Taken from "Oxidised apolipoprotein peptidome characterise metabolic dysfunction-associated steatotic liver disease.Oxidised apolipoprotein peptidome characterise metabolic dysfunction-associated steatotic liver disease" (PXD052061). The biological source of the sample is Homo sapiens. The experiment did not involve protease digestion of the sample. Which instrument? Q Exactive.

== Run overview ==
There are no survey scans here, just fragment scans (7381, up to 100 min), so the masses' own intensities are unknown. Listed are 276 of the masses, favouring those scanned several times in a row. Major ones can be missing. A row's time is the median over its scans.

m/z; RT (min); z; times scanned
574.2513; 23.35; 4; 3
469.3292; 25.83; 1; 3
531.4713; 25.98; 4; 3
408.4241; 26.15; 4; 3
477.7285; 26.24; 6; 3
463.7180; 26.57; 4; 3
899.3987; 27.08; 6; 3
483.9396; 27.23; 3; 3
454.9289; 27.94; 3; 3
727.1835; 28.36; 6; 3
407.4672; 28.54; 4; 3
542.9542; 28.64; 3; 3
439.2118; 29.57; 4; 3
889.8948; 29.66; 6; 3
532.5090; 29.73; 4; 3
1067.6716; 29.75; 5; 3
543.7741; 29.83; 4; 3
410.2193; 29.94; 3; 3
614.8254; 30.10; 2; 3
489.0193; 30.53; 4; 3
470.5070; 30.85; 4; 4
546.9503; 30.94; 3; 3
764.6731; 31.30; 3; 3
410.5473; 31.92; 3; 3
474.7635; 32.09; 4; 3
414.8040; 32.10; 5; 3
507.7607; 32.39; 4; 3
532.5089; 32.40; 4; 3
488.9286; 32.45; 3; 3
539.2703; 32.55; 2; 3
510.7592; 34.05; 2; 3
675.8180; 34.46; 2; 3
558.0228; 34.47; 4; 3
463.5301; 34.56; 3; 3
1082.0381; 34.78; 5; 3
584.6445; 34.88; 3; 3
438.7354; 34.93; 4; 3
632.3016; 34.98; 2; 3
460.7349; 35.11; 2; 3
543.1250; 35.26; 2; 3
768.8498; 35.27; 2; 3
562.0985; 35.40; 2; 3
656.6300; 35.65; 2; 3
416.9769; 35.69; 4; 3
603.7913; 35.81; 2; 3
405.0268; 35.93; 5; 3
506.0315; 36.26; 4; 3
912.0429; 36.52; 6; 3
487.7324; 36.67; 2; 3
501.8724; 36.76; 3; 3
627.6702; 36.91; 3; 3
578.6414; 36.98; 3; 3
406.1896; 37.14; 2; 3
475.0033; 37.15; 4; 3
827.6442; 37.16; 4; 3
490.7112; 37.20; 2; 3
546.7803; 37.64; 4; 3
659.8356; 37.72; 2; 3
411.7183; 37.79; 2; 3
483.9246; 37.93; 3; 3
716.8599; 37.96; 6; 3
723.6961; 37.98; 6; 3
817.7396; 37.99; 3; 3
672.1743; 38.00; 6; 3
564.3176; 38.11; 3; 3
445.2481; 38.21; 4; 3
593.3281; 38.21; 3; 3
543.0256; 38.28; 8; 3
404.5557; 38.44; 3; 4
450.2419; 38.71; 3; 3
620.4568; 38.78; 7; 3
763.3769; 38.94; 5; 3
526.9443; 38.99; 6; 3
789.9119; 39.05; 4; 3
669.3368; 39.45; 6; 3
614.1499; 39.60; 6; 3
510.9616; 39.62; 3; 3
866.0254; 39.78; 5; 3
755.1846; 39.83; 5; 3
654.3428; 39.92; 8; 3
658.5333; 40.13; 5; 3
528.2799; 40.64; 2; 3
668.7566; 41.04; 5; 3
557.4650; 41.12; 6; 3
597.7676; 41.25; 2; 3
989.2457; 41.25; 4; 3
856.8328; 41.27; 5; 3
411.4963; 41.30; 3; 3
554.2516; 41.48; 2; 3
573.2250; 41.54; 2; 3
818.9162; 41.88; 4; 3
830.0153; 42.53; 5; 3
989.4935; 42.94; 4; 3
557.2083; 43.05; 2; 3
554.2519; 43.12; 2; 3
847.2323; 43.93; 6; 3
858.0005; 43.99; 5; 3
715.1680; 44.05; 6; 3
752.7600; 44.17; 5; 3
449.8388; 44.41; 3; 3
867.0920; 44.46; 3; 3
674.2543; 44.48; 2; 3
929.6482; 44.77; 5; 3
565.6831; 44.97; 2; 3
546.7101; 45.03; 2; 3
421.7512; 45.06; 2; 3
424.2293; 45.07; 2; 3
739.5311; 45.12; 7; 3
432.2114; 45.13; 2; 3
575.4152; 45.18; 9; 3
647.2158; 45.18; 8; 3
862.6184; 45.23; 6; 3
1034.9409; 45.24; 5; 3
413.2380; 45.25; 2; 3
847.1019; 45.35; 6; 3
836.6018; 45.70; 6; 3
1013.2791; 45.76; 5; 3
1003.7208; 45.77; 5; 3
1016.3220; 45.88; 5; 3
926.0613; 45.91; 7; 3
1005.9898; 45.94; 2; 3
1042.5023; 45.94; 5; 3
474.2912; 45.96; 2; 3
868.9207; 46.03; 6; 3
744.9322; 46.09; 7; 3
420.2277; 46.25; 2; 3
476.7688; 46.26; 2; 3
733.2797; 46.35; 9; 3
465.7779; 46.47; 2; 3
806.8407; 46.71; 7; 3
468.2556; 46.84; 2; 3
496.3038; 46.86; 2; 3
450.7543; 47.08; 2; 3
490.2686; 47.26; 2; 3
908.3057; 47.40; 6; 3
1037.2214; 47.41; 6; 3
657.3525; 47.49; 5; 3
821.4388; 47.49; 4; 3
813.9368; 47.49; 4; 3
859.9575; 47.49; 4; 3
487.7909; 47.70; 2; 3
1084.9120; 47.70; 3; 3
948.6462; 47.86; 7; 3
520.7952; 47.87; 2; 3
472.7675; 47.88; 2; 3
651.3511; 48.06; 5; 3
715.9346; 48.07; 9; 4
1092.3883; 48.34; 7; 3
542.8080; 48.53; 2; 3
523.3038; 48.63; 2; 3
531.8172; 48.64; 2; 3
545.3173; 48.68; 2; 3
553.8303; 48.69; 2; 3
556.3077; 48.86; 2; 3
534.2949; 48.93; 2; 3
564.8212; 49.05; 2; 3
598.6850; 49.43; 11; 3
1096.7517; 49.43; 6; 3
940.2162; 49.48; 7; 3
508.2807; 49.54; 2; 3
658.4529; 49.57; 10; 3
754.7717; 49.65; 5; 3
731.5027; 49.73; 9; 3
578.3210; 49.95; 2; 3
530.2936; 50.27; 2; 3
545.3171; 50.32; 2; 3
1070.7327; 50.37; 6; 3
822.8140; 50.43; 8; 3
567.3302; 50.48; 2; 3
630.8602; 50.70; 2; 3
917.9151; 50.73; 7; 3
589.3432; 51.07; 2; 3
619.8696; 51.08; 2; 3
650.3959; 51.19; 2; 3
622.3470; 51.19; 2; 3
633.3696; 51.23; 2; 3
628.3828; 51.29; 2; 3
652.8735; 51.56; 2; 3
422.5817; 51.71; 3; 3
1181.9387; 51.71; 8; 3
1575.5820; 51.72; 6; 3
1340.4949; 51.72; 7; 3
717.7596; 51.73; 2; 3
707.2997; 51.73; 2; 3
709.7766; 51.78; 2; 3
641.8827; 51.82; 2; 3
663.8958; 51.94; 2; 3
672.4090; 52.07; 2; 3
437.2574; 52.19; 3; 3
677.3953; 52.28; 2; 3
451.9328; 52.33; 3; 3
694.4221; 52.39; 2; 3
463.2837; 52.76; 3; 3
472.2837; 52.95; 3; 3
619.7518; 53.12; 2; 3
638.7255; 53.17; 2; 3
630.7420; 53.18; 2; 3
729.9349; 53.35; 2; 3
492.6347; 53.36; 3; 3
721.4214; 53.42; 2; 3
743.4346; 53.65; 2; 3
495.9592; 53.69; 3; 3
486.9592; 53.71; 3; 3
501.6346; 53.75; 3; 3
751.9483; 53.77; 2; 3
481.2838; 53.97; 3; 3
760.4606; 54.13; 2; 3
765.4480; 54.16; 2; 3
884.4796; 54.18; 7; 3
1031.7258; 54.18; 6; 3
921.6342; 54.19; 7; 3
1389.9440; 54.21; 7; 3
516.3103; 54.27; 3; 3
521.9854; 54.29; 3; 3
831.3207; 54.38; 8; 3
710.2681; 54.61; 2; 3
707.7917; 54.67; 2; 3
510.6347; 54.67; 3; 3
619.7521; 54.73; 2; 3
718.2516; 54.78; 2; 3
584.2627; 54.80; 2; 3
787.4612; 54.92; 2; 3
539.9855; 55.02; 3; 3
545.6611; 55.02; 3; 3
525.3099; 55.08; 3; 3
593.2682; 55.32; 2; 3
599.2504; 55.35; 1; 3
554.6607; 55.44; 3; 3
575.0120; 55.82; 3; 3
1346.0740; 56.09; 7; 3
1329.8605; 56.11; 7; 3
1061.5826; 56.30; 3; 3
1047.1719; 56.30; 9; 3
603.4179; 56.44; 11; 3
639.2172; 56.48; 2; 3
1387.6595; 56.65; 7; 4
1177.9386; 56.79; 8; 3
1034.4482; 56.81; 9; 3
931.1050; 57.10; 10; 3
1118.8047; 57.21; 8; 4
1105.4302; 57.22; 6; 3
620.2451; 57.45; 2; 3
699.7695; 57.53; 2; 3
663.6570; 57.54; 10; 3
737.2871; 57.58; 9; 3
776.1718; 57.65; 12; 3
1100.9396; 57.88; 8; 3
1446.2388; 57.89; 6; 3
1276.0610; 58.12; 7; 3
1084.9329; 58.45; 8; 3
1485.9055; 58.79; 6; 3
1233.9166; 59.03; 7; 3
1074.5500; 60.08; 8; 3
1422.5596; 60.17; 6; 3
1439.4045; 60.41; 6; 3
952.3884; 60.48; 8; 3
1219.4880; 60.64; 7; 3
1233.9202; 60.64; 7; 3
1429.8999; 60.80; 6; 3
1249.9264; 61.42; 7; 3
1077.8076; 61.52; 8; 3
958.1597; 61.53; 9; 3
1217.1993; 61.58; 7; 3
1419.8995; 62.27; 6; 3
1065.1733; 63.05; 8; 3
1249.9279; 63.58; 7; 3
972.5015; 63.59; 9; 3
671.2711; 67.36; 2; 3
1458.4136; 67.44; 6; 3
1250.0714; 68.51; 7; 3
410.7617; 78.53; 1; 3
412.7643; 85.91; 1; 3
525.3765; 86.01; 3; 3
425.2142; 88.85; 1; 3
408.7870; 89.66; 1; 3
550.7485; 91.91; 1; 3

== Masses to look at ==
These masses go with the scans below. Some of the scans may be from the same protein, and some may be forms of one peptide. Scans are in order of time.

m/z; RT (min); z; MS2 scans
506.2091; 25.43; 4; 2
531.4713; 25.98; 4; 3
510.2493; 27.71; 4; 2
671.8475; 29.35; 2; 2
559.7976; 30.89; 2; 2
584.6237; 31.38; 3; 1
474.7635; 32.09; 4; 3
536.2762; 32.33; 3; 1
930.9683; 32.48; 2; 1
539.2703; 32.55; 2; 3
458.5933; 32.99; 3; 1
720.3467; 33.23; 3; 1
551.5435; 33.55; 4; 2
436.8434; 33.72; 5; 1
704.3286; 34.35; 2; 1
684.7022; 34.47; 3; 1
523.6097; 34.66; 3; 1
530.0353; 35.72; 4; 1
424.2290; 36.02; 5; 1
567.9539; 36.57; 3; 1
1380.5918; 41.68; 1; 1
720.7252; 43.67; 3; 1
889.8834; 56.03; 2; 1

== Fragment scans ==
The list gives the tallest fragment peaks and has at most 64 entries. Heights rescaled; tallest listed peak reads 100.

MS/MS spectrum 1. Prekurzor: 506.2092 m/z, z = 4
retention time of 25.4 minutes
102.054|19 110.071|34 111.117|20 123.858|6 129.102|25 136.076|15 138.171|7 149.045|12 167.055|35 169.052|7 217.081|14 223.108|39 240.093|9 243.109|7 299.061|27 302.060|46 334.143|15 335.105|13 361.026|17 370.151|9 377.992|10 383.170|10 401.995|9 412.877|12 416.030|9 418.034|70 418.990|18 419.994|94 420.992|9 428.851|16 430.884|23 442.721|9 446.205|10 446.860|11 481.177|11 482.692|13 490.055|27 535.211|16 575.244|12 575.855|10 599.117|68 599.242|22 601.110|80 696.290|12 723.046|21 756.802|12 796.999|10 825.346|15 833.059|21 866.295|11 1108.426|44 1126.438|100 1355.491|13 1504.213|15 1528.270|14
Matches:
1) SYKMADEAGSEADHEGTHS (confidence 90%)
Protein: Fibrinogen alpha chain (FGA, P02671)
Fragment matches:
* 243.109 = y_2
* 334.143 = y_6++
* 535.211 = y_10++
* 1126.438 = y_11
* 599.242 = y_12++
* 756.802 = y_15++
* 825.346 = b_7
* 383.170 = y_4-H2O
* 482.692 = y_9-H2O++
* 1108.426 = y_11-H2O
* 223.108 = a_2
* 446.205 = internal KMAD
* 102.054 = imm. E
* 110.071 = imm. H
* 136.076 = imm. Y

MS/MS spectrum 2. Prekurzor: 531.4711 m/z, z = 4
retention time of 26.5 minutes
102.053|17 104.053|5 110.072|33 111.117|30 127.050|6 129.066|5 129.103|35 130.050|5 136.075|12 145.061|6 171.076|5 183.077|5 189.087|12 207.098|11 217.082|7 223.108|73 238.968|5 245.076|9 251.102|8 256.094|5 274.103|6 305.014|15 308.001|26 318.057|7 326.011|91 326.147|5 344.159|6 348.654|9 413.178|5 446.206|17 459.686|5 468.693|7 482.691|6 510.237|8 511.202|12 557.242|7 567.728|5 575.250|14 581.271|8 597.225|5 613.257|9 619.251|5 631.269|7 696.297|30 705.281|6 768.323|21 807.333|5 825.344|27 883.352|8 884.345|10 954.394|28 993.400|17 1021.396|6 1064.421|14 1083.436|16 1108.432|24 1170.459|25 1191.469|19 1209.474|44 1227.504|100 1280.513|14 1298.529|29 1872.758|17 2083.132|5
Against scan 1, the neutral mass is about 101.05 Da heavier. Recurring here: scan 1's b_7. Moved by the same mass, divided by the ion's charge: that scan's y_2 to 344.159 (y_3 here), y_11 to 1227.504 (y_12 here), y_15++ to 807.333 (y_16++ here).
Matches:
1) SYKMADEAGSEADHEGTHST (confidence 99%)
Protein: Fibrinogen alpha chain (FGA, P02671)
Fragment matches:
* 207.098 = y_2
* 344.159 = y_3
* 223.108 = y_4++
* 631.269 = y_6
* 768.323 = y_7
* 883.352 = y_8
* 954.394 = y_9
* 1083.436 = y_10
* 1170.459 = y_11
* 1227.504 = y_12
* 1298.529 = y_13
* 807.333 = y_16++
* 1872.758 = y_18
* 251.102 = b_2
* 510.237 = b_4
* 581.271 = b_5
* 696.297 = b_6
* 348.654 = b_6++
* 825.344 = b_7
* 413.178 = b_7++
* 102.053 = y_1-H2O
* 189.087 = y_2-H2O
* 326.147 = y_3-H2O
* 613.257 = y_6-H2O
* 1209.474 = y_12-H2O
* 1280.513 = y_13-H2O
* 705.281 = y_14-H2O++
* 468.693 = b_9-NH3++
* 993.400 = b_19-H2O++
* 127.050 = internal GS-H2O
* 129.066 = internal AG
* 145.061 = internal GS
* 217.082 = internal SE
* 245.076 = internal DE
* 256.094 = internal GSE-H2O
* 274.103 = internal GSE
* 446.206 = internal KMAD
* 104.053 = imm. M
* 110.072 = imm. H
* 136.075 = imm. Y

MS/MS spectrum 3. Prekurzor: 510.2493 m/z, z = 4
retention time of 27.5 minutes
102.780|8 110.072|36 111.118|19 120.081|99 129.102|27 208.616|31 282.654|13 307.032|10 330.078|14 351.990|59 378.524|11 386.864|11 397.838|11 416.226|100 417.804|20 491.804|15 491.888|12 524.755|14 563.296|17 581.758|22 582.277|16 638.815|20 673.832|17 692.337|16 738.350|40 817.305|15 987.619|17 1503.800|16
Matches:
1) NTKESSSHHPGIAEFPSRG (confidence 60%)
2) something else (confidence 40%)
Protein: Fibrinogen alpha chain (FGA, P02671), if the peptide is right
Fragment matches:
* 416.226 = y_4
* 208.616 = y_4++
* 563.296 = y_5
* 692.337 = y_6
* 673.832 = b_13++
* 738.350 = b_14++
* 110.072 = imm. H
* 120.081 = imm. F

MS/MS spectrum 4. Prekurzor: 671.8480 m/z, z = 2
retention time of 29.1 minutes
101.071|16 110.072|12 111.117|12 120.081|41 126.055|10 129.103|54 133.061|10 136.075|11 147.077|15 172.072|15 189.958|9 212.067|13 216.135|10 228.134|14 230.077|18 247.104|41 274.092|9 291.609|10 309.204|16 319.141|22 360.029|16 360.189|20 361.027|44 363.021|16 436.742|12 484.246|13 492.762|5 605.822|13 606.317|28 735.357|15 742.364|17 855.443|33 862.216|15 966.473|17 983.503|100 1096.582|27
Matches:
1) NGFKSHALQLNN (confidence 99%)
Protein: Complement C4-A (C4A, P0C0L4) (or a close relative)
Fragment matches:
* 133.061 = y_1
* 247.104 = y_2
* 360.189 = y_3
* 172.072 = b_2
* 319.141 = b_3
* 742.364 = b_7
* 855.443 = b_8
* 983.503 = b_9
* 1096.582 = b_10
* 605.822 = b_11++
* 230.077 = y_2-NH3
* 606.317 = y_11-NH3++
* 966.473 = b_9-NH3
* 216.135 = internal KS
* 228.134 = internal LN
* 101.071 = imm. Q
* 110.072 = imm. H
* 120.081 = imm. F

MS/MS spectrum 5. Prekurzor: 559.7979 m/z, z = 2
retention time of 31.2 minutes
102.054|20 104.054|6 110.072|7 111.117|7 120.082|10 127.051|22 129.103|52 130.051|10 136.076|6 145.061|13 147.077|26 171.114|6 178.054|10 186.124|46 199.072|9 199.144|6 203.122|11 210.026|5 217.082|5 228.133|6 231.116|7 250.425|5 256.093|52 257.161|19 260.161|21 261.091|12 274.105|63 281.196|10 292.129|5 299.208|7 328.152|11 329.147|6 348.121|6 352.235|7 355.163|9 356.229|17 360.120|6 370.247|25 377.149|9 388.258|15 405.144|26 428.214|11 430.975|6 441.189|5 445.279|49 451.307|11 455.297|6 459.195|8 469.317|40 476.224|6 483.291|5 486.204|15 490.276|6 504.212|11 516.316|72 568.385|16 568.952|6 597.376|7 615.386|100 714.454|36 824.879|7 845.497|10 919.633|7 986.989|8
Matches:
1) GSEMVVAGKLQ (confidence 99%)
Protein: Inter-alpha-trypsin inhibitor heavy chain H4 (ITIH4, Q14624)
Fragment matches:
* 147.077 = y_1
* 260.161 = y_2
* 388.258 = y_3
* 445.279 = y_4
* 516.316 = y_5
* 615.386 = y_6
* 714.454 = y_7
* 845.497 = y_8
* 145.061 = b_2
* 274.105 = b_3
* 405.144 = b_4
* 504.212 = b_5
* 130.051 = y_1-NH3
* 370.247 = y_3-H2O
* 127.051 = b_2-H2O
* 256.093 = b_3-H2O
* 486.204 = b_5-H2O
* 377.149 = a_4
* 171.114 = internal VA
* 186.124 = internal GK
* 199.072 = internal SE-H2O
* 199.144 = internal VV
* 203.122 = internal MV-CO
* 217.082 = internal SE
* 228.133 = internal VAG
* 231.116 = internal MV
* 257.161 = internal AGK
* 261.091 = internal EM
* 299.208 = internal GKL
* 348.121 = internal SEM
* 356.229 = internal VAGK
* 102.054 = imm. E
* 104.054 = imm. M

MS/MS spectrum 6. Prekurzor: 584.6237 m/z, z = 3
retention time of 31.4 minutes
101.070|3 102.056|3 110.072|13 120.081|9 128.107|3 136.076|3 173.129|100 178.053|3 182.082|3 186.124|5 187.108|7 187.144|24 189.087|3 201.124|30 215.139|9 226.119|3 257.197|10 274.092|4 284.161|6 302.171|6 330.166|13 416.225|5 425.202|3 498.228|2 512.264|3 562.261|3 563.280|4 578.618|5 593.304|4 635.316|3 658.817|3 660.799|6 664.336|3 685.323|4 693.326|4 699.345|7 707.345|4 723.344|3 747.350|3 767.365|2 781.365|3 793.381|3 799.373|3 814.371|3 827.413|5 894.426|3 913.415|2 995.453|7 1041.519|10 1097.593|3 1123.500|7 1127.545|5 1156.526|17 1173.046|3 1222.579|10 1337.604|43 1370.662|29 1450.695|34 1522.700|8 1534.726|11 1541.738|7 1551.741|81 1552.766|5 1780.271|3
Matches:
1) SLTLDVQGRENNKDY (confidence 99%)
Protein: Vascular cell adhesion protein 1 (VCAM1, P19320)
Fragment matches:
* 182.082 = y_1
* 425.202 = y_3
* 995.453 = y_8
* 498.228 = y_8++
* 1123.500 = y_9
* 562.261 = y_9++
* 1222.579 = y_10
* 1337.604 = y_11
* 1450.695 = y_12
* 1551.741 = y_13
* 201.124 = b_2
* 302.171 = b_3
* 664.336 = b_12++
* 660.799 = y_11-NH3++
* 1534.726 = y_13-NH3
* 767.365 = y_13-H2O++
* 284.161 = b_3-H2O
* 512.264 = b_5-H2O
* 1552.766 = b_14-H2O
* 173.129 = a_2
* 578.618 = p-H2O+++
* 187.144 = internal LT-CO
* 215.139 = internal LT
* 330.166 = internal TLD
* 101.070 = imm. Q
* 102.056 = imm. E
* 136.076 = imm. Y

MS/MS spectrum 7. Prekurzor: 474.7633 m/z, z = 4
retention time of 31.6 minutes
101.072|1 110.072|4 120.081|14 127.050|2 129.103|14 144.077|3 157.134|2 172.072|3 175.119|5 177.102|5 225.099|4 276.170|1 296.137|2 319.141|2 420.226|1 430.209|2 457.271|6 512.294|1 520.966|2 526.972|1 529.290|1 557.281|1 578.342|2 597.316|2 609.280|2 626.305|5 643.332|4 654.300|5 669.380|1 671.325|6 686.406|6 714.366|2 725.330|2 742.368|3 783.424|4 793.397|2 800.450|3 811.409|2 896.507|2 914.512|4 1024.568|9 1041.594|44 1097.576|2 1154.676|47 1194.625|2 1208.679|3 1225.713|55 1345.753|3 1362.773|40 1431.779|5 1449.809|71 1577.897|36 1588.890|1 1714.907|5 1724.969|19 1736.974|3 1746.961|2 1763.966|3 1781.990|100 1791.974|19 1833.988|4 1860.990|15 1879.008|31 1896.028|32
Compared with scan 4, this peptide measures about 553.34 Da heavier. The peaks in common include that scan's b_2, b_3 and b_7. Shifted by that mass: that scan's y_1 to 686.406 (y_5 here), y_2 to 800.450 (y_6 here).
Matches:
1) NGFKSHALQLNNRQIR (confidence 99%)
Protein: Complement C4-A (C4A, P0C0L4) (or a close relative)
Fragment matches:
* 175.119 = y_1
* 686.406 = y_5
* 800.450 = y_6
* 457.271 = y_7++
* 1041.594 = y_8
* 1154.676 = y_9
* 1225.713 = y_10
* 1362.773 = y_11
* 1449.809 = y_12
* 1577.897 = y_13
* 1724.969 = y_14
* 1781.990 = y_15
* 172.072 = b_2
* 319.141 = b_3
* 671.325 = b_6
* 742.368 = b_7
* 669.380 = y_5-NH3
* 783.424 = y_6-NH3
* 896.507 = y_7-NH3
* 1024.568 = y_8-NH3
* 1208.679 = y_10-NH3
* 1345.753 = y_11-NH3
* 1763.966 = y_15-H2O
* 430.209 = b_4-NH3
* 654.300 = b_6-NH3
* 725.330 = b_7-NH3
* 144.077 = a_2
* 643.332 = a_6
* 714.366 = a_7
* 1896.028 = p
* 225.099 = internal SH
* 276.170 = internal FK
* 296.137 = internal SHA
* 420.226 = internal GFKS
* 512.294 = internal NRQI
* 101.072 = imm. Q
* 110.072 = imm. H
* 120.081 = imm. F

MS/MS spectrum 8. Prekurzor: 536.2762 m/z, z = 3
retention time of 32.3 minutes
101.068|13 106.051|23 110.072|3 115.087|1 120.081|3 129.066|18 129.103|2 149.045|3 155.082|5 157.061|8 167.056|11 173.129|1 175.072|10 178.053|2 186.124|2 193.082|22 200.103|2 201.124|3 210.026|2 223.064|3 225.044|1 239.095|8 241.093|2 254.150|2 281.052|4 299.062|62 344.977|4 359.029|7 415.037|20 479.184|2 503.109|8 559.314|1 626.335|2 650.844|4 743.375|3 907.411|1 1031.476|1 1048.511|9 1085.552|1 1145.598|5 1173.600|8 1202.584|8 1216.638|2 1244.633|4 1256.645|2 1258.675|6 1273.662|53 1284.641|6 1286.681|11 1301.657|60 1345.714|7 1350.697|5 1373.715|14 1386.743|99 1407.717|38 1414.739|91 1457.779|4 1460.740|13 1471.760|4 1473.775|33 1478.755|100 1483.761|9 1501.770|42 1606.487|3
Matches:
1) GAAGSRMNFRPGVLSS (confidence 99%)
Protein: Inter-alpha-trypsin inhibitor heavy chain H4 (ITIH4, Q14624)
Fragment matches:
* 106.051 = y_1
* 193.082 = y_2
* 559.314 = y_6
* 1350.697 = y_12
* 1407.717 = y_13
* 1478.755 = y_14
* 129.066 = b_2
* 200.103 = b_3
* 1048.511 = b_10
* 1202.584 = b_12
* 1301.657 = b_13
* 1414.739 = b_14
* 1501.770 = b_15
* 175.072 = y_2-H2O
* 1460.740 = y_14-H2O
* 1031.476 = b_10-NH3
* 1483.761 = b_15-H2O
* 1273.662 = a_13
* 1386.743 = a_14
* 1473.775 = a_15
* 155.082 = internal PG
* 173.129 = internal LS-CO
* 201.124 = internal LS
* 254.150 = internal PGV
* 120.081 = imm. F

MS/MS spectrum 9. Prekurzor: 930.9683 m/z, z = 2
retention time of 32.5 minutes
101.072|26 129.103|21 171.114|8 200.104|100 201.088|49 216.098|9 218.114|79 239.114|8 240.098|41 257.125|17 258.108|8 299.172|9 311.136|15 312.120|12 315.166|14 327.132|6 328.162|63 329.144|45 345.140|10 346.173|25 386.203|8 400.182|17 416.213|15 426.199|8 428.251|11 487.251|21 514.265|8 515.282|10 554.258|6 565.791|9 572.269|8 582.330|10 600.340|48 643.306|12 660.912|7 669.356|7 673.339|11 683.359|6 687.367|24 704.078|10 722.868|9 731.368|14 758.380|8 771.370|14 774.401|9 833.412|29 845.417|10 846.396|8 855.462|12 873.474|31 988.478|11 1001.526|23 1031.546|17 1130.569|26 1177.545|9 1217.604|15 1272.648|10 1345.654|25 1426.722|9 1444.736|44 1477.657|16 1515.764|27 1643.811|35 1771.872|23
Matches:
1) TAKDALSSVQESQVAQQA (confidence 99%)
Protein: Apolipoprotein C-III (APOC3, P02656)
Fragment matches:
* 218.114 = y_2
* 346.173 = y_3
* 731.368 = y_7
* 988.478 = y_9
* 416.213 = b_4
* 487.251 = b_5
* 600.340 = b_6
* 687.367 = b_7
* 774.401 = b_8
* 873.474 = b_9
* 1001.526 = b_10
* 1130.569 = b_11
* 565.791 = b_11++
* 1217.604 = b_12
* 1345.654 = b_13
* 673.339 = b_13++
* 1444.736 = b_14
* 722.868 = b_14++
* 1515.764 = b_15
* 758.380 = b_15++
* 1643.811 = b_16
* 1771.872 = b_17
* 200.104 = y_2-H2O
* 201.088 = y_2-NH3
* 328.162 = y_3-H2O
* 329.144 = y_3-NH3
* 400.182 = y_4-NH3
* 582.330 = b_6-H2O
* 669.356 = b_7-H2O
* 855.462 = b_9-H2O
* 1426.722 = b_14-H2O
* 171.114 = internal VA
* 216.098 = internal SQ
* 240.098 = internal QE-H2O
* 257.125 = internal QQ
* 258.108 = internal QE
* 299.172 = internal QVA
* 315.166 = internal AKD
* 327.132 = internal QES-H2O
* 345.140 = internal QES
* 386.203 = internal AKDA
* 428.251 = internal KDAL
* 101.072 = imm. Q

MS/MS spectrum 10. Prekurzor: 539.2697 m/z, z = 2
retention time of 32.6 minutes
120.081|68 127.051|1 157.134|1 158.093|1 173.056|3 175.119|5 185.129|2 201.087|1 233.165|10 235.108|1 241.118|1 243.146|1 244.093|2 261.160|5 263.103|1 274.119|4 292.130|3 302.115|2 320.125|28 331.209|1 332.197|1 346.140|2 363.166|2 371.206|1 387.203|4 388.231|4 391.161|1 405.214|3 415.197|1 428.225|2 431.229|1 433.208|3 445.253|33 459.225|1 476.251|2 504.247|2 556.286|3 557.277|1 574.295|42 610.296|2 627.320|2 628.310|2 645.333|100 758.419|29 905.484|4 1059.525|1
Matches:
1) GDFLAEGGGVR (confidence 99%)
Protein: Fibrinogen alpha chain (FGA, P02671)
Fragment matches:
* 175.119 = y_1
* 331.209 = y_3
* 388.231 = y_4
* 445.253 = y_5
* 574.295 = y_6
* 645.333 = y_7
* 758.419 = y_8
* 905.484 = y_9
* 173.056 = b_2
* 320.125 = b_3
* 433.208 = b_4
* 504.247 = b_5
* 158.093 = y_1-NH3
* 371.206 = y_4-NH3
* 428.225 = y_5-NH3
* 556.286 = y_6-H2O
* 627.320 = y_7-H2O
* 628.310 = y_7-NH3
* 302.115 = b_3-H2O
* 415.197 = b_4-H2O
* 292.130 = a_3
* 405.214 = a_4
* 476.251 = a_5
* 157.134 = internal LA-CO
* 185.129 = internal LA
* 201.087 = internal AE
* 233.165 = internal FL-CO
* 235.108 = internal DF-CO
* 244.093 = internal EGG
* 261.160 = internal FL
* 263.103 = internal DF
* 332.197 = internal FLA
* 120.081 = imm. F

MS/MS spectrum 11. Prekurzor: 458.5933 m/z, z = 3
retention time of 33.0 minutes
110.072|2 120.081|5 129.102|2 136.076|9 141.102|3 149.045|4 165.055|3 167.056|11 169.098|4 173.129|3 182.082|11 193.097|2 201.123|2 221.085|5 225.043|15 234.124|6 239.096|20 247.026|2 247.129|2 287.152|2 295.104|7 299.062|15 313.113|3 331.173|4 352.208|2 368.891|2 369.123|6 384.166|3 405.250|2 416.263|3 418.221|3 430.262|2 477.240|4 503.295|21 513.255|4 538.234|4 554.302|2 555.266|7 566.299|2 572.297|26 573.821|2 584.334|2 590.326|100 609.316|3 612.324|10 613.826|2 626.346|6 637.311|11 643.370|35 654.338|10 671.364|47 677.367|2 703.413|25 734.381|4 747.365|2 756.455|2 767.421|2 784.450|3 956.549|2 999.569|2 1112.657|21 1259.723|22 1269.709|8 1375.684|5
Matches:
1) NFRPGVLSSRQL (confidence 99%)
Protein: Inter-alpha-trypsin inhibitor heavy chain H4 (ITIH4, Q14624)
Fragment matches:
* 416.263 = y_3
* 503.295 = y_4
* 590.326 = y_5
* 703.413 = y_6
* 352.208 = y_6++
* 956.549 = y_9
* 1112.657 = y_10
* 1259.723 = y_11
* 418.221 = b_3
* 572.297 = b_5
* 671.364 = b_6
* 784.450 = b_7
* 287.152 = y_5-NH3++
* 555.266 = b_5-NH3
* 654.338 = b_6-NH3
* 767.421 = b_7-NH3
* 234.124 = a_2
* 643.370 = a_6
* 756.455 = a_7
* 173.129 = internal LS-CO
* 201.123 = internal LS
* 331.173 = internal SSR
* 120.081 = imm. F

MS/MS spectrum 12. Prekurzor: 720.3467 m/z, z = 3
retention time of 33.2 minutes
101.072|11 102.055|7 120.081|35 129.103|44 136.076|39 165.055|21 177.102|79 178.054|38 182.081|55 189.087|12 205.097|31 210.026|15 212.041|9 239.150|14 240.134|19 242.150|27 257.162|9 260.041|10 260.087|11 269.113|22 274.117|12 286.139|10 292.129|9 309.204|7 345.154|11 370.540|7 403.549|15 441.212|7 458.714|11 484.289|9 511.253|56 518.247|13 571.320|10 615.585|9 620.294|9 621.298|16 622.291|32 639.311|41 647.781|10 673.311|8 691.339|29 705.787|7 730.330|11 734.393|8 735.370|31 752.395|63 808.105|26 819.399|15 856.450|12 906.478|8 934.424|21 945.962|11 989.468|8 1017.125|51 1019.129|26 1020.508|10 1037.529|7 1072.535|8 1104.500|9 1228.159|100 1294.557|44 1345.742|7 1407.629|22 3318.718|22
Matches:
1) GFSAKEAQDTSDGIIQKNSY (confidence 99%)
Protein: Cyclic AMP-dependent transcription factor ATF-6 alpha (ATF6, P18850)
Fragment matches:
* 182.081 = y_1
* 269.113 = y_2
* 511.253 = y_4
* 639.311 = y_5
* 752.395 = y_6
* 1037.529 = y_9
* 205.097 = b_2
* 292.129 = b_3
* 691.339 = b_7
* 819.399 = b_8
* 934.424 = b_9
* 518.247 = b_10++
* 1294.557 = b_13
* 647.781 = b_13++
* 1407.629 = b_14
* 945.962 = b_18++
* 989.468 = b_19++
* 621.298 = y_5-H2O
* 735.370 = y_6-NH3
* 1020.508 = y_9-NH3
* 274.117 = b_3-H2O
* 345.154 = b_4-H2O
* 458.714 = b_9-H2O++
* 1104.500 = b_11-H2O
* 177.102 = a_2
* 189.087 = internal TS
* 242.150 = internal IQ
* 257.162 = internal QK
* 260.087 = internal SDG
* 286.139 = internal DGI
* 484.289 = internal IQKN
* 101.072 = imm. Q
* 102.055 = imm. E
* 120.081 = imm. F
* 136.076 = imm. Y

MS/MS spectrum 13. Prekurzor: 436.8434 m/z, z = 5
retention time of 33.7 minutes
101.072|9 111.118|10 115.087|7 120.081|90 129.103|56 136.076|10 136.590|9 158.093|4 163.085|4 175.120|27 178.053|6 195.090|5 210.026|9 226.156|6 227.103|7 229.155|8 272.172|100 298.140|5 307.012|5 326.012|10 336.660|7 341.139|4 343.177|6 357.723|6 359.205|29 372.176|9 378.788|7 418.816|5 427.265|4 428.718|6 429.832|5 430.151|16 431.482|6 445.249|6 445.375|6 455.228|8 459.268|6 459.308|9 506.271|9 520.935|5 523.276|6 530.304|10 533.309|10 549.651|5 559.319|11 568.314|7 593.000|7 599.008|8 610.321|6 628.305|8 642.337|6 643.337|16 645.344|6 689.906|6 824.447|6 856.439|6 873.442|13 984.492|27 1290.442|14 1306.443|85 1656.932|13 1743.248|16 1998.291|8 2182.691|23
Matches:
1) KYYLQGAKIPKPEASFSPR (confidence 90%)
Protein: Inter-alpha-trypsin inhibitor heavy chain H4 (ITIH4, Q14624)
Fragment matches:
* 175.120 = y_1
* 272.172 = y_2
* 136.590 = y_2++
* 359.205 = y_3
* 506.271 = y_4
* 455.228 = b_3
* 568.314 = b_4
* 533.309 = b_9++
* 158.093 = y_1-NH3
* 298.140 = internal PEA
* 610.321 = internal PKPEAS
* 101.072 = imm. Q
* 120.081 = imm. F
* 136.076 = imm. Y

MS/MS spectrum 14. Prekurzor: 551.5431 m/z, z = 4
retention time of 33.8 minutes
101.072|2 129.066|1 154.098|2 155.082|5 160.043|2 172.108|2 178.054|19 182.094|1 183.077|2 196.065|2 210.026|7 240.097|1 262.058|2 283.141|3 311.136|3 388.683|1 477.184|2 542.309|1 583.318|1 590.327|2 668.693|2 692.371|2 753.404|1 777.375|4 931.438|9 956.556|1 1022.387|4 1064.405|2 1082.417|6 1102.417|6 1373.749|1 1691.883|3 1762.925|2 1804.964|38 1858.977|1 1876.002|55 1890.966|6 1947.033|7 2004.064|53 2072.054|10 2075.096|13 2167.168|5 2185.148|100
Against scan 8, this peptide measures about 596.34 Da heavier. Moved by the same mass: scan 8's y_12 to 1947.033 (y_18 here), y_13 to 2004.064 (y_19 here), y_14 to 2075.096 (y_20 here).
Matches:
1) QAGAAGSRMNFRPGVLSSRQL (confidence 99%)
Protein: Inter-alpha-trypsin inhibitor heavy chain H4 (ITIH4, Q14624)
Fragment matches:
* 590.327 = y_5
* 956.556 = y_9
* 583.318 = y_15+++
* 1804.964 = y_16
* 1876.002 = y_17
* 1947.033 = y_18
* 2004.064 = y_19
* 668.693 = y_19+++
* 2075.096 = y_20
* 692.371 = y_20+++
* 2072.054 = b_20
* 1858.977 = y_17-NH3
* 182.094 = b_2-H2O
* 183.077 = b_2-NH3
* 240.097 = b_3-NH3
* 311.136 = b_4-NH3
* 101.072 = a_1
* 172.108 = a_2
* 129.066 = internal AG
* 155.082 = internal PG

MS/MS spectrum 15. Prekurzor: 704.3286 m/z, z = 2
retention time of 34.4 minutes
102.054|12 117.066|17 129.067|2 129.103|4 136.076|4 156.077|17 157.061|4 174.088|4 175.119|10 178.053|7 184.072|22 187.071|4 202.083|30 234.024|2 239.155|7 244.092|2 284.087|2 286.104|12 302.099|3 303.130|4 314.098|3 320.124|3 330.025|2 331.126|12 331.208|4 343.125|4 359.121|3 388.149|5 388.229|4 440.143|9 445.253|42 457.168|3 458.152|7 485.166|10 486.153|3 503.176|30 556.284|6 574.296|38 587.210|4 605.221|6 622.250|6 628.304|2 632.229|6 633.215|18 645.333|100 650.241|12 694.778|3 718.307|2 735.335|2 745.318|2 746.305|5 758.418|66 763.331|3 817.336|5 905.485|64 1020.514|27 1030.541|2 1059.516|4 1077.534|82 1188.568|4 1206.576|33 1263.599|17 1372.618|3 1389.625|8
Matches:
1) SGGEDFLAEGGGVRG (confidence 75%)
2) something else (confidence 25%)
Fragment matches:
* 331.208 = y_3
* 388.229 = y_4
* 445.253 = y_5
* 1077.534 = y_11
* 1206.576 = y_12
* 1263.599 = y_13
* 202.083 = b_3
* 331.126 = b_4
* 1059.516 = y_11-H2O
* 1188.568 = y_12-H2O
* 184.072 = b_3-H2O
* 117.066 = a_2
* 174.088 = a_3
* 303.130 = a_4
* 244.092 = internal GGE
* 284.087 = internal GED-H2O
* 302.099 = internal GED
* 359.121 = internal GGED
* 102.054 = imm. E

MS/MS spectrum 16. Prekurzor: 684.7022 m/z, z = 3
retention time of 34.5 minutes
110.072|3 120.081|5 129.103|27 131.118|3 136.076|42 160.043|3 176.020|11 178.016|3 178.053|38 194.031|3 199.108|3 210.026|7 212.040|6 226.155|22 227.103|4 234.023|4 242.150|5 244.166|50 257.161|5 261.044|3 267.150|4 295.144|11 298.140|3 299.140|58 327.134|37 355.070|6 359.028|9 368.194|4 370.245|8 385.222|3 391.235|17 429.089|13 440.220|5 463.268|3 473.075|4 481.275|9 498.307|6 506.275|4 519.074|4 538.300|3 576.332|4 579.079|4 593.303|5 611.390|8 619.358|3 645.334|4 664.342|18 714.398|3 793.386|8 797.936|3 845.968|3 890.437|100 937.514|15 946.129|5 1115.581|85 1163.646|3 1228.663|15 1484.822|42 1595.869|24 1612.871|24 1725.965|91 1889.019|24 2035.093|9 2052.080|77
Compared with scan 13, the neutral mass is about 128.10 Da lighter. Recurring here: that scan's y_4. Moved by the same mass: that scan's b_3 to 327.134 (b_2 here), b_4 to 440.220 (b_3 here).
Matches:
1) YYLQGAKIPKPEASFSPR (confidence 99%)
Protein: Inter-alpha-trypsin inhibitor heavy chain H4 (ITIH4, Q14624)
Fragment matches:
* 506.275 = y_4
* 593.303 = y_5
* 664.342 = y_6
* 793.386 = y_7
* 890.437 = y_8
* 1115.581 = y_10
* 1228.663 = y_11
* 714.398 = y_13++
* 1484.822 = y_14
* 1612.871 = y_15
* 538.300 = y_15+++
* 1725.965 = y_16
* 1889.019 = y_17
* 327.134 = b_2
* 440.220 = b_3
* 937.514 = b_8
* 1595.869 = y_15-NH3
* 797.936 = y_15-H2O++
* 299.140 = a_2
* 2052.080 = p
* 199.108 = internal PE-CO
* 226.155 = internal PK
* 227.103 = internal PE
* 242.150 = internal LQ
* 257.161 = internal GAK
* 298.140 = internal PEA
* 370.245 = internal GAKI
* 385.222 = internal QGAK
* 120.081 = imm. F
* 136.076 = imm. Y

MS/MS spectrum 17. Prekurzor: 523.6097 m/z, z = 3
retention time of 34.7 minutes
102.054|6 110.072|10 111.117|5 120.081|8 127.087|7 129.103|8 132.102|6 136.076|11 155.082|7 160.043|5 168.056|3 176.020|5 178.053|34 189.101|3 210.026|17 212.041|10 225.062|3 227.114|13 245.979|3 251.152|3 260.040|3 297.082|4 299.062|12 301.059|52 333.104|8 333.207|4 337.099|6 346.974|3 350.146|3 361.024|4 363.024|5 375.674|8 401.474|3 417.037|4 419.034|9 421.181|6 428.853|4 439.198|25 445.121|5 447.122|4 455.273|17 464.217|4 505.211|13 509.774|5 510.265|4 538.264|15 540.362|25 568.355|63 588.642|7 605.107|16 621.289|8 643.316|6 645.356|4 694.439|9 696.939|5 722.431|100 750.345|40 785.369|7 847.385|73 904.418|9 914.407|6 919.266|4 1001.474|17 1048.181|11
Matches:
1) RQLGLPGPPDVPDHA (confidence 99%)
Protein: Inter-alpha-trypsin inhibitor heavy chain H4 (ITIH4, Q14624)
Fragment matches:
* 227.114 = y_2
* 439.198 = y_4
* 538.264 = y_5
* 750.345 = y_7
* 375.674 = y_7++
* 847.385 = y_8
* 904.418 = y_9
* 1001.474 = y_10
* 455.273 = b_4
* 568.355 = b_5
* 333.207 = b_6++
* 722.431 = b_7
* 421.181 = y_4-H2O
* 540.362 = a_5
* 694.439 = a_7
* 127.087 = internal PG-CO
* 155.082 = internal PG
* 350.146 = internal PDH
* 464.217 = internal PGPPD
* 621.289 = internal PPDVPD
* 110.072 = imm. H

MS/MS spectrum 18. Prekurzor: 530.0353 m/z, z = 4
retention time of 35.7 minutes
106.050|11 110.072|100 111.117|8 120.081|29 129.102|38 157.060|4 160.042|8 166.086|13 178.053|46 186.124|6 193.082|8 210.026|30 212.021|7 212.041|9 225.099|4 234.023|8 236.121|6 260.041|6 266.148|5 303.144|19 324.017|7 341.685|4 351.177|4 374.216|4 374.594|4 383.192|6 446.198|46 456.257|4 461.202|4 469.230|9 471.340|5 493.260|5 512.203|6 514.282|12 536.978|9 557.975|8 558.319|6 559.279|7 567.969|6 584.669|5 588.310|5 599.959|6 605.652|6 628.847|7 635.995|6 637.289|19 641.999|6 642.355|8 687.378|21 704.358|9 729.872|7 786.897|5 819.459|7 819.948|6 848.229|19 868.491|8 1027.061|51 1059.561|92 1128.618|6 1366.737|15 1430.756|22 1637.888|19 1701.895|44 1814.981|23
Matches:
1) SSRDLKM[Oxidation]LETVRTPALHF (confidence 90%)
Protein: Apolipoprotein B-100 (APOB, P04114)
Fragment matches:
* 166.086 = y_1
* 303.144 = y_2
* 642.355 = y_11++
* 1430.756 = y_12
* 557.975 = y_14+++
* 446.198 = b_4
* 559.279 = b_5
* 687.378 = b_6
* 1701.895 = b_15
* 567.969 = b_15+++
* 1814.981 = b_16
* 1366.737 = y_12-CH4SO
* 157.060 = b_2-H2O
* 1637.888 = b_15-CH4SO
* 110.072 = imm. H
* 120.081 = imm. F

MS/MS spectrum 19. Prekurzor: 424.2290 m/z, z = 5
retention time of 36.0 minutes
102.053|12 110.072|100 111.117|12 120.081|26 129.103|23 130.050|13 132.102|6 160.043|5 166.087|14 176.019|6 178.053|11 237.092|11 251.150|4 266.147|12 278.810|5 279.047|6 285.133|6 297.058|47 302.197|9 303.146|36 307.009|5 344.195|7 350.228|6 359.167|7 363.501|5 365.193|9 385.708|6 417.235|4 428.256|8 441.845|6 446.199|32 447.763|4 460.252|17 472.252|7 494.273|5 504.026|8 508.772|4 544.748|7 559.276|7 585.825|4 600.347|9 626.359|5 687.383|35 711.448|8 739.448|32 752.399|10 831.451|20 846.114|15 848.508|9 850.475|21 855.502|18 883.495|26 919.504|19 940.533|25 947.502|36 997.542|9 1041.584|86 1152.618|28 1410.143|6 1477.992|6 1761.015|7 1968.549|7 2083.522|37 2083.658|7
The same neutral mass as scan 18, at another charge and at about the same time. Recurring here: that scan's b_4, b_5, b_6, y_1 and y_2.
Matches:
1) SSRDLKM[Oxidation]LETVRTPALHF (confidence 99%)
Protein: Apolipoprotein B-100 (APOB, P04114)
Fragment matches:
* 166.087 = y_1
* 303.146 = y_2
* 940.533 = y_8
* 1041.584 = y_9
* 585.825 = y_10++
* 446.199 = b_4
* 559.276 = b_5
* 687.383 = b_6
* 344.195 = b_6++
* 278.810 = b_7+++
* 947.502 = b_8
* 285.133 = y_2-H2O
* 1152.618 = y_10-H2O
* 883.495 = b_8-CH4SO
* 919.504 = a_8
* 251.150 = internal LH
* 359.167 = internal SRD
* 472.252 = internal SRDL
* 110.072 = imm. H
* 120.081 = imm. F

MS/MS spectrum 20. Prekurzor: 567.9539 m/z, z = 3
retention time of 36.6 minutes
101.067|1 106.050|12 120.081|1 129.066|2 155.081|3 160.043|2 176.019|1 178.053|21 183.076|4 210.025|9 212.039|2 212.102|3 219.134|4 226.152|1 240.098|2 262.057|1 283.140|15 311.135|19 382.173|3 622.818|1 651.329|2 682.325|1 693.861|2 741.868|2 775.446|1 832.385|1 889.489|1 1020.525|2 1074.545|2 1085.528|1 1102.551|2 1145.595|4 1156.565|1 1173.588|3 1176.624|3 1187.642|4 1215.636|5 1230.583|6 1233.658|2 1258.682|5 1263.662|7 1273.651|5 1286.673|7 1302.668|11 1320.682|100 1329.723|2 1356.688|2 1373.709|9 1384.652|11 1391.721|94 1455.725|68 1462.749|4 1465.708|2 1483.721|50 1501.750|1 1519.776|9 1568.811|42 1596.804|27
Matches:
1) [Gln->pyro-Glu]-QAGAAGSRMNFRPGVLS (confidence 99%)
Protein: Inter-alpha-trypsin inhibitor heavy chain H4 (ITIH4, Q14624)
Fragment matches:
* 106.050 = y_1
* 219.134 = y_2
* 775.446 = y_7
* 889.489 = y_8
* 1020.525 = y_9
* 1176.624 = y_10
* 1263.662 = y_11
* 1320.682 = y_12
* 1391.721 = y_13
* 1462.749 = y_14
* 1519.776 = y_15
* 183.076 = b_2
* 240.098 = b_3
* 311.135 = b_4
* 382.173 = b_5
* 682.325 = b_8
* 1230.583 = b_12
* 1384.652 = b_14
* 1483.721 = b_15
* 1596.804 = b_16
* 1302.668 = y_12-H2O
* 1373.709 = y_13-H2O
* 1465.708 = b_15-H2O
* 155.081 = a_2
* 212.102 = a_3
* 283.140 = a_4
* 1455.725 = a_15
* 1568.811 = a_16
* 129.066 = internal AG
* 120.081 = imm. F

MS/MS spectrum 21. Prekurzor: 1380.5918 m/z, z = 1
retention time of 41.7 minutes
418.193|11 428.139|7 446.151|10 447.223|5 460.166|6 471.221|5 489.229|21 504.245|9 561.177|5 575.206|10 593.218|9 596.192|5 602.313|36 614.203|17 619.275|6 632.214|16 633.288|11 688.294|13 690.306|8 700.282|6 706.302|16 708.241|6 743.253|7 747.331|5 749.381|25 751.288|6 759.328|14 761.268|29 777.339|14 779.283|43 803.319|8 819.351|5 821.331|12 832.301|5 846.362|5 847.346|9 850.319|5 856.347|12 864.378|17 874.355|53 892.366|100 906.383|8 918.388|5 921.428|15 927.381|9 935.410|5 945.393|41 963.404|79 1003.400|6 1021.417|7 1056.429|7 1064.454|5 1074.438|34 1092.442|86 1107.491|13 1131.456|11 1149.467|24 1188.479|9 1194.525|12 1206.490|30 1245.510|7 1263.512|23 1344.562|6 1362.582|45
Matches:
1) ADSGEGDFLAEGGGV (confidence 99%)
Protein: Fibrinogen alpha chain (FGA, P02671)
Fragment matches:
* 418.193 = y_5
* 489.229 = y_6
* 602.313 = y_7
* 749.381 = y_8
* 921.428 = y_10
* 1107.491 = y_12
* 1194.525 = y_13
* 460.166 = b_5
* 632.214 = b_7
* 779.283 = b_8
* 892.366 = b_9
* 963.404 = b_10
* 1092.442 = b_11
* 1149.467 = b_12
* 1206.490 = b_13
* 1263.512 = b_14
* 614.203 = b_7-H2O
* 761.268 = b_8-H2O
* 874.355 = b_9-H2O
* 945.393 = b_10-H2O
* 1074.438 = b_11-H2O
* 1131.456 = b_12-H2O
* 1188.479 = b_13-H2O
* 1245.510 = b_14-H2O
* 751.288 = a_8
* 935.410 = a_10
* 1064.454 = a_11
* 1362.582 = p-H2O
* 447.223 = internal DFLA

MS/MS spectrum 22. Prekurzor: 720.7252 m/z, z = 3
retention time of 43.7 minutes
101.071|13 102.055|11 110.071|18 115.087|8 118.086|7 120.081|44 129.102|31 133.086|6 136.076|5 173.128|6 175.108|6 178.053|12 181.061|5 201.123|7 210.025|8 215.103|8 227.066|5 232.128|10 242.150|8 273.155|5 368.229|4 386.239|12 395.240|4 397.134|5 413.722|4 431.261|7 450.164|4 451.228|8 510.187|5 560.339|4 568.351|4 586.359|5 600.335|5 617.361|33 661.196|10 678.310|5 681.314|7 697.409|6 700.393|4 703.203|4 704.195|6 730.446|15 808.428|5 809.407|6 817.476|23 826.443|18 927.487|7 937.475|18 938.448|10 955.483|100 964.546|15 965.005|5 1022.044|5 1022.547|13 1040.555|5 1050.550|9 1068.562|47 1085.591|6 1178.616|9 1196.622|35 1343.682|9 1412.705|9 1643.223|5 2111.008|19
Matches:
1) QIRGLEEELQFSLGSKINV (confidence 99%)
Protein: Complement C4-A (C4A, P0C0L4) (or a close relative)
Fragment matches:
* 118.086 = y_1
* 232.128 = y_2
* 560.339 = y_5
* 617.361 = y_6
* 730.446 = y_7
* 817.476 = y_8
* 964.546 = y_9
* 242.150 = b_2
* 568.351 = b_5
* 826.443 = b_7
* 413.722 = b_7++
* 955.483 = b_8
* 1068.562 = b_9
* 1196.622 = b_10
* 1343.682 = b_11
* 1022.044 = b_18++
* 215.103 = y_2-NH3
* 600.335 = y_6-NH3
* 808.428 = b_7-H2O
* 809.407 = b_7-NH3
* 937.475 = b_8-H2O
* 938.448 = b_8-NH3
* 1050.550 = b_9-H2O
* 1178.616 = b_10-H2O
* 1412.705 = b_12-H2O
* 101.071 = a_1
* 927.487 = a_8
* 173.128 = internal SL-CO
* 201.123 = internal SL
* 273.155 = internal GSK
* 386.239 = internal LGSK
* 102.055 = imm. E
* 120.081 = imm. F

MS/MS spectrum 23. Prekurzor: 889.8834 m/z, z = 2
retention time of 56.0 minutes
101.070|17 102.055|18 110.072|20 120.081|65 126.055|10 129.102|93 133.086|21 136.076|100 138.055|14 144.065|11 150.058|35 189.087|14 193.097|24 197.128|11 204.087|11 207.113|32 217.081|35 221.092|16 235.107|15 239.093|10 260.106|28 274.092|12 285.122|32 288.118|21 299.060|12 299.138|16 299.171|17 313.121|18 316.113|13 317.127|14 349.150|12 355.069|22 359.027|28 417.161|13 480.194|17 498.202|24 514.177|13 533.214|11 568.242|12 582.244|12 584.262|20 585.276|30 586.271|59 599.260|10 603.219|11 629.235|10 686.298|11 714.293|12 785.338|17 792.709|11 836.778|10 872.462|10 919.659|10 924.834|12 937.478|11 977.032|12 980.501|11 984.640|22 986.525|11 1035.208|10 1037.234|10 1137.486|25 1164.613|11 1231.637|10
Matches:
1) SEAEDASLLSFMQGYM (confidence 99%)
Protein: Apolipoprotein C-III (APOC3, P02656)
Fragment matches:
* 150.058 = y_1
* 313.121 = y_2
* 498.202 = y_4
* 629.235 = y_5
* 217.081 = b_2
* 288.118 = b_3
* 417.161 = b_4
* 603.219 = b_6
* 480.194 = y_4-H2O
* 514.177 = b_5-H2O
* 785.338 = b_8-H2O
* 189.087 = a_2
* 316.113 = internal AED
* 317.127 = internal MQG
* 349.150 = internal QGY
* 101.070 = imm. Q
* 102.055 = imm. E
* 120.081 = imm. F
* 136.076 = imm. Y

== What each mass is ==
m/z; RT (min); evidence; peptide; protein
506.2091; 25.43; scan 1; SYKMADEAGSEADHEGTHS; FGA
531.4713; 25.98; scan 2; SYKMADEAGSEADHEGTHST; FGA
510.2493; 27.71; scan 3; NTKESSSHHPGIAEFPSRG (uncertain); FGA, if the peptide is right
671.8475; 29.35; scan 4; NGFKSHALQLNN; C4A (or a close relative)
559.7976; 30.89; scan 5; GSEMVVAGKLQ; ITIH4
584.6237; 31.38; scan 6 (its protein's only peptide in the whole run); SLTLDVQGRENNKDY; VCAM1 (rests on one peptide)
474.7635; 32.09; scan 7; NGFKSHALQLNNRQIR; C4A (or a close relative)
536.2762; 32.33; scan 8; GAAGSRMNFRPGVLSS; ITIH4
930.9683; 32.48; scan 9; TAKDALSSVQESQVAQQA; APOC3
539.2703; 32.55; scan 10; GDFLAEGGGVR; FGA
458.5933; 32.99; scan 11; NFRPGVLSSRQL; ITIH4
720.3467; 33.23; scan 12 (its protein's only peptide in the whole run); GFSAKEAQDTSDGIIQKNSY; ATF6 (rests on one peptide)
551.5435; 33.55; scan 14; QAGAAGSRMNFRPGVLSSRQL; ITIH4
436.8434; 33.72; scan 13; KYYLQGAKIPKPEASFSPR; ITIH4
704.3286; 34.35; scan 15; SGGEDFLAEGGGVRG (uncertain); -
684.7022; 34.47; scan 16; YYLQGAKIPKPEASFSPR; ITIH4
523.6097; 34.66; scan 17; RQLGLPGPPDVPDHA; ITIH4
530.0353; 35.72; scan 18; SSRDLKM[Oxidation]LETVRTPALHF; APOB
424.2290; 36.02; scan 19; SSRDLKM[Oxidation]LETVRTPALHF; APOB
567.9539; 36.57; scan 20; [Gln->pyro-Glu]-QAGAAGSRMNFRPGVLS; ITIH4
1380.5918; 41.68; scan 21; ADSGEGDFLAEGGGV; FGA
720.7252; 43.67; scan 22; QIRGLEEELQFSLGSKINV; C4A (or a close relative)
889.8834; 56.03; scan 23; SEAEDASLLSFMQGYM; APOC3

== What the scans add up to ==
- Scans 1, 2, 10 and 21: 4 peptides of Fibrinogen alpha chain (FGA, P02671). These scans cover residues 20-35 and 600-619 of its 866 residues. Scan 3 may belong here too.
- Scans 4, 7 and 22: 3 peptides of Complement C4-A (C4A, P0C0L4). These scans cover residues 1337-1368 of its 1744 residues. Each could also come from a close relative.
- Scans 5, 8, 11, 13, 14, 16, 17 and 20: 8 peptides of Inter-alpha-trypsin inhibitor heavy chain H4 (ITIH4, Q14624). These scans cover residues 488-498, 626-644 and 650-682 of its 930 residues.
- Scans 9 and 23: 2 peptides of Apolipoprotein C-III (APOC3, P02656). These scans cover residues 21-36 and 42-59 of its 99 residues.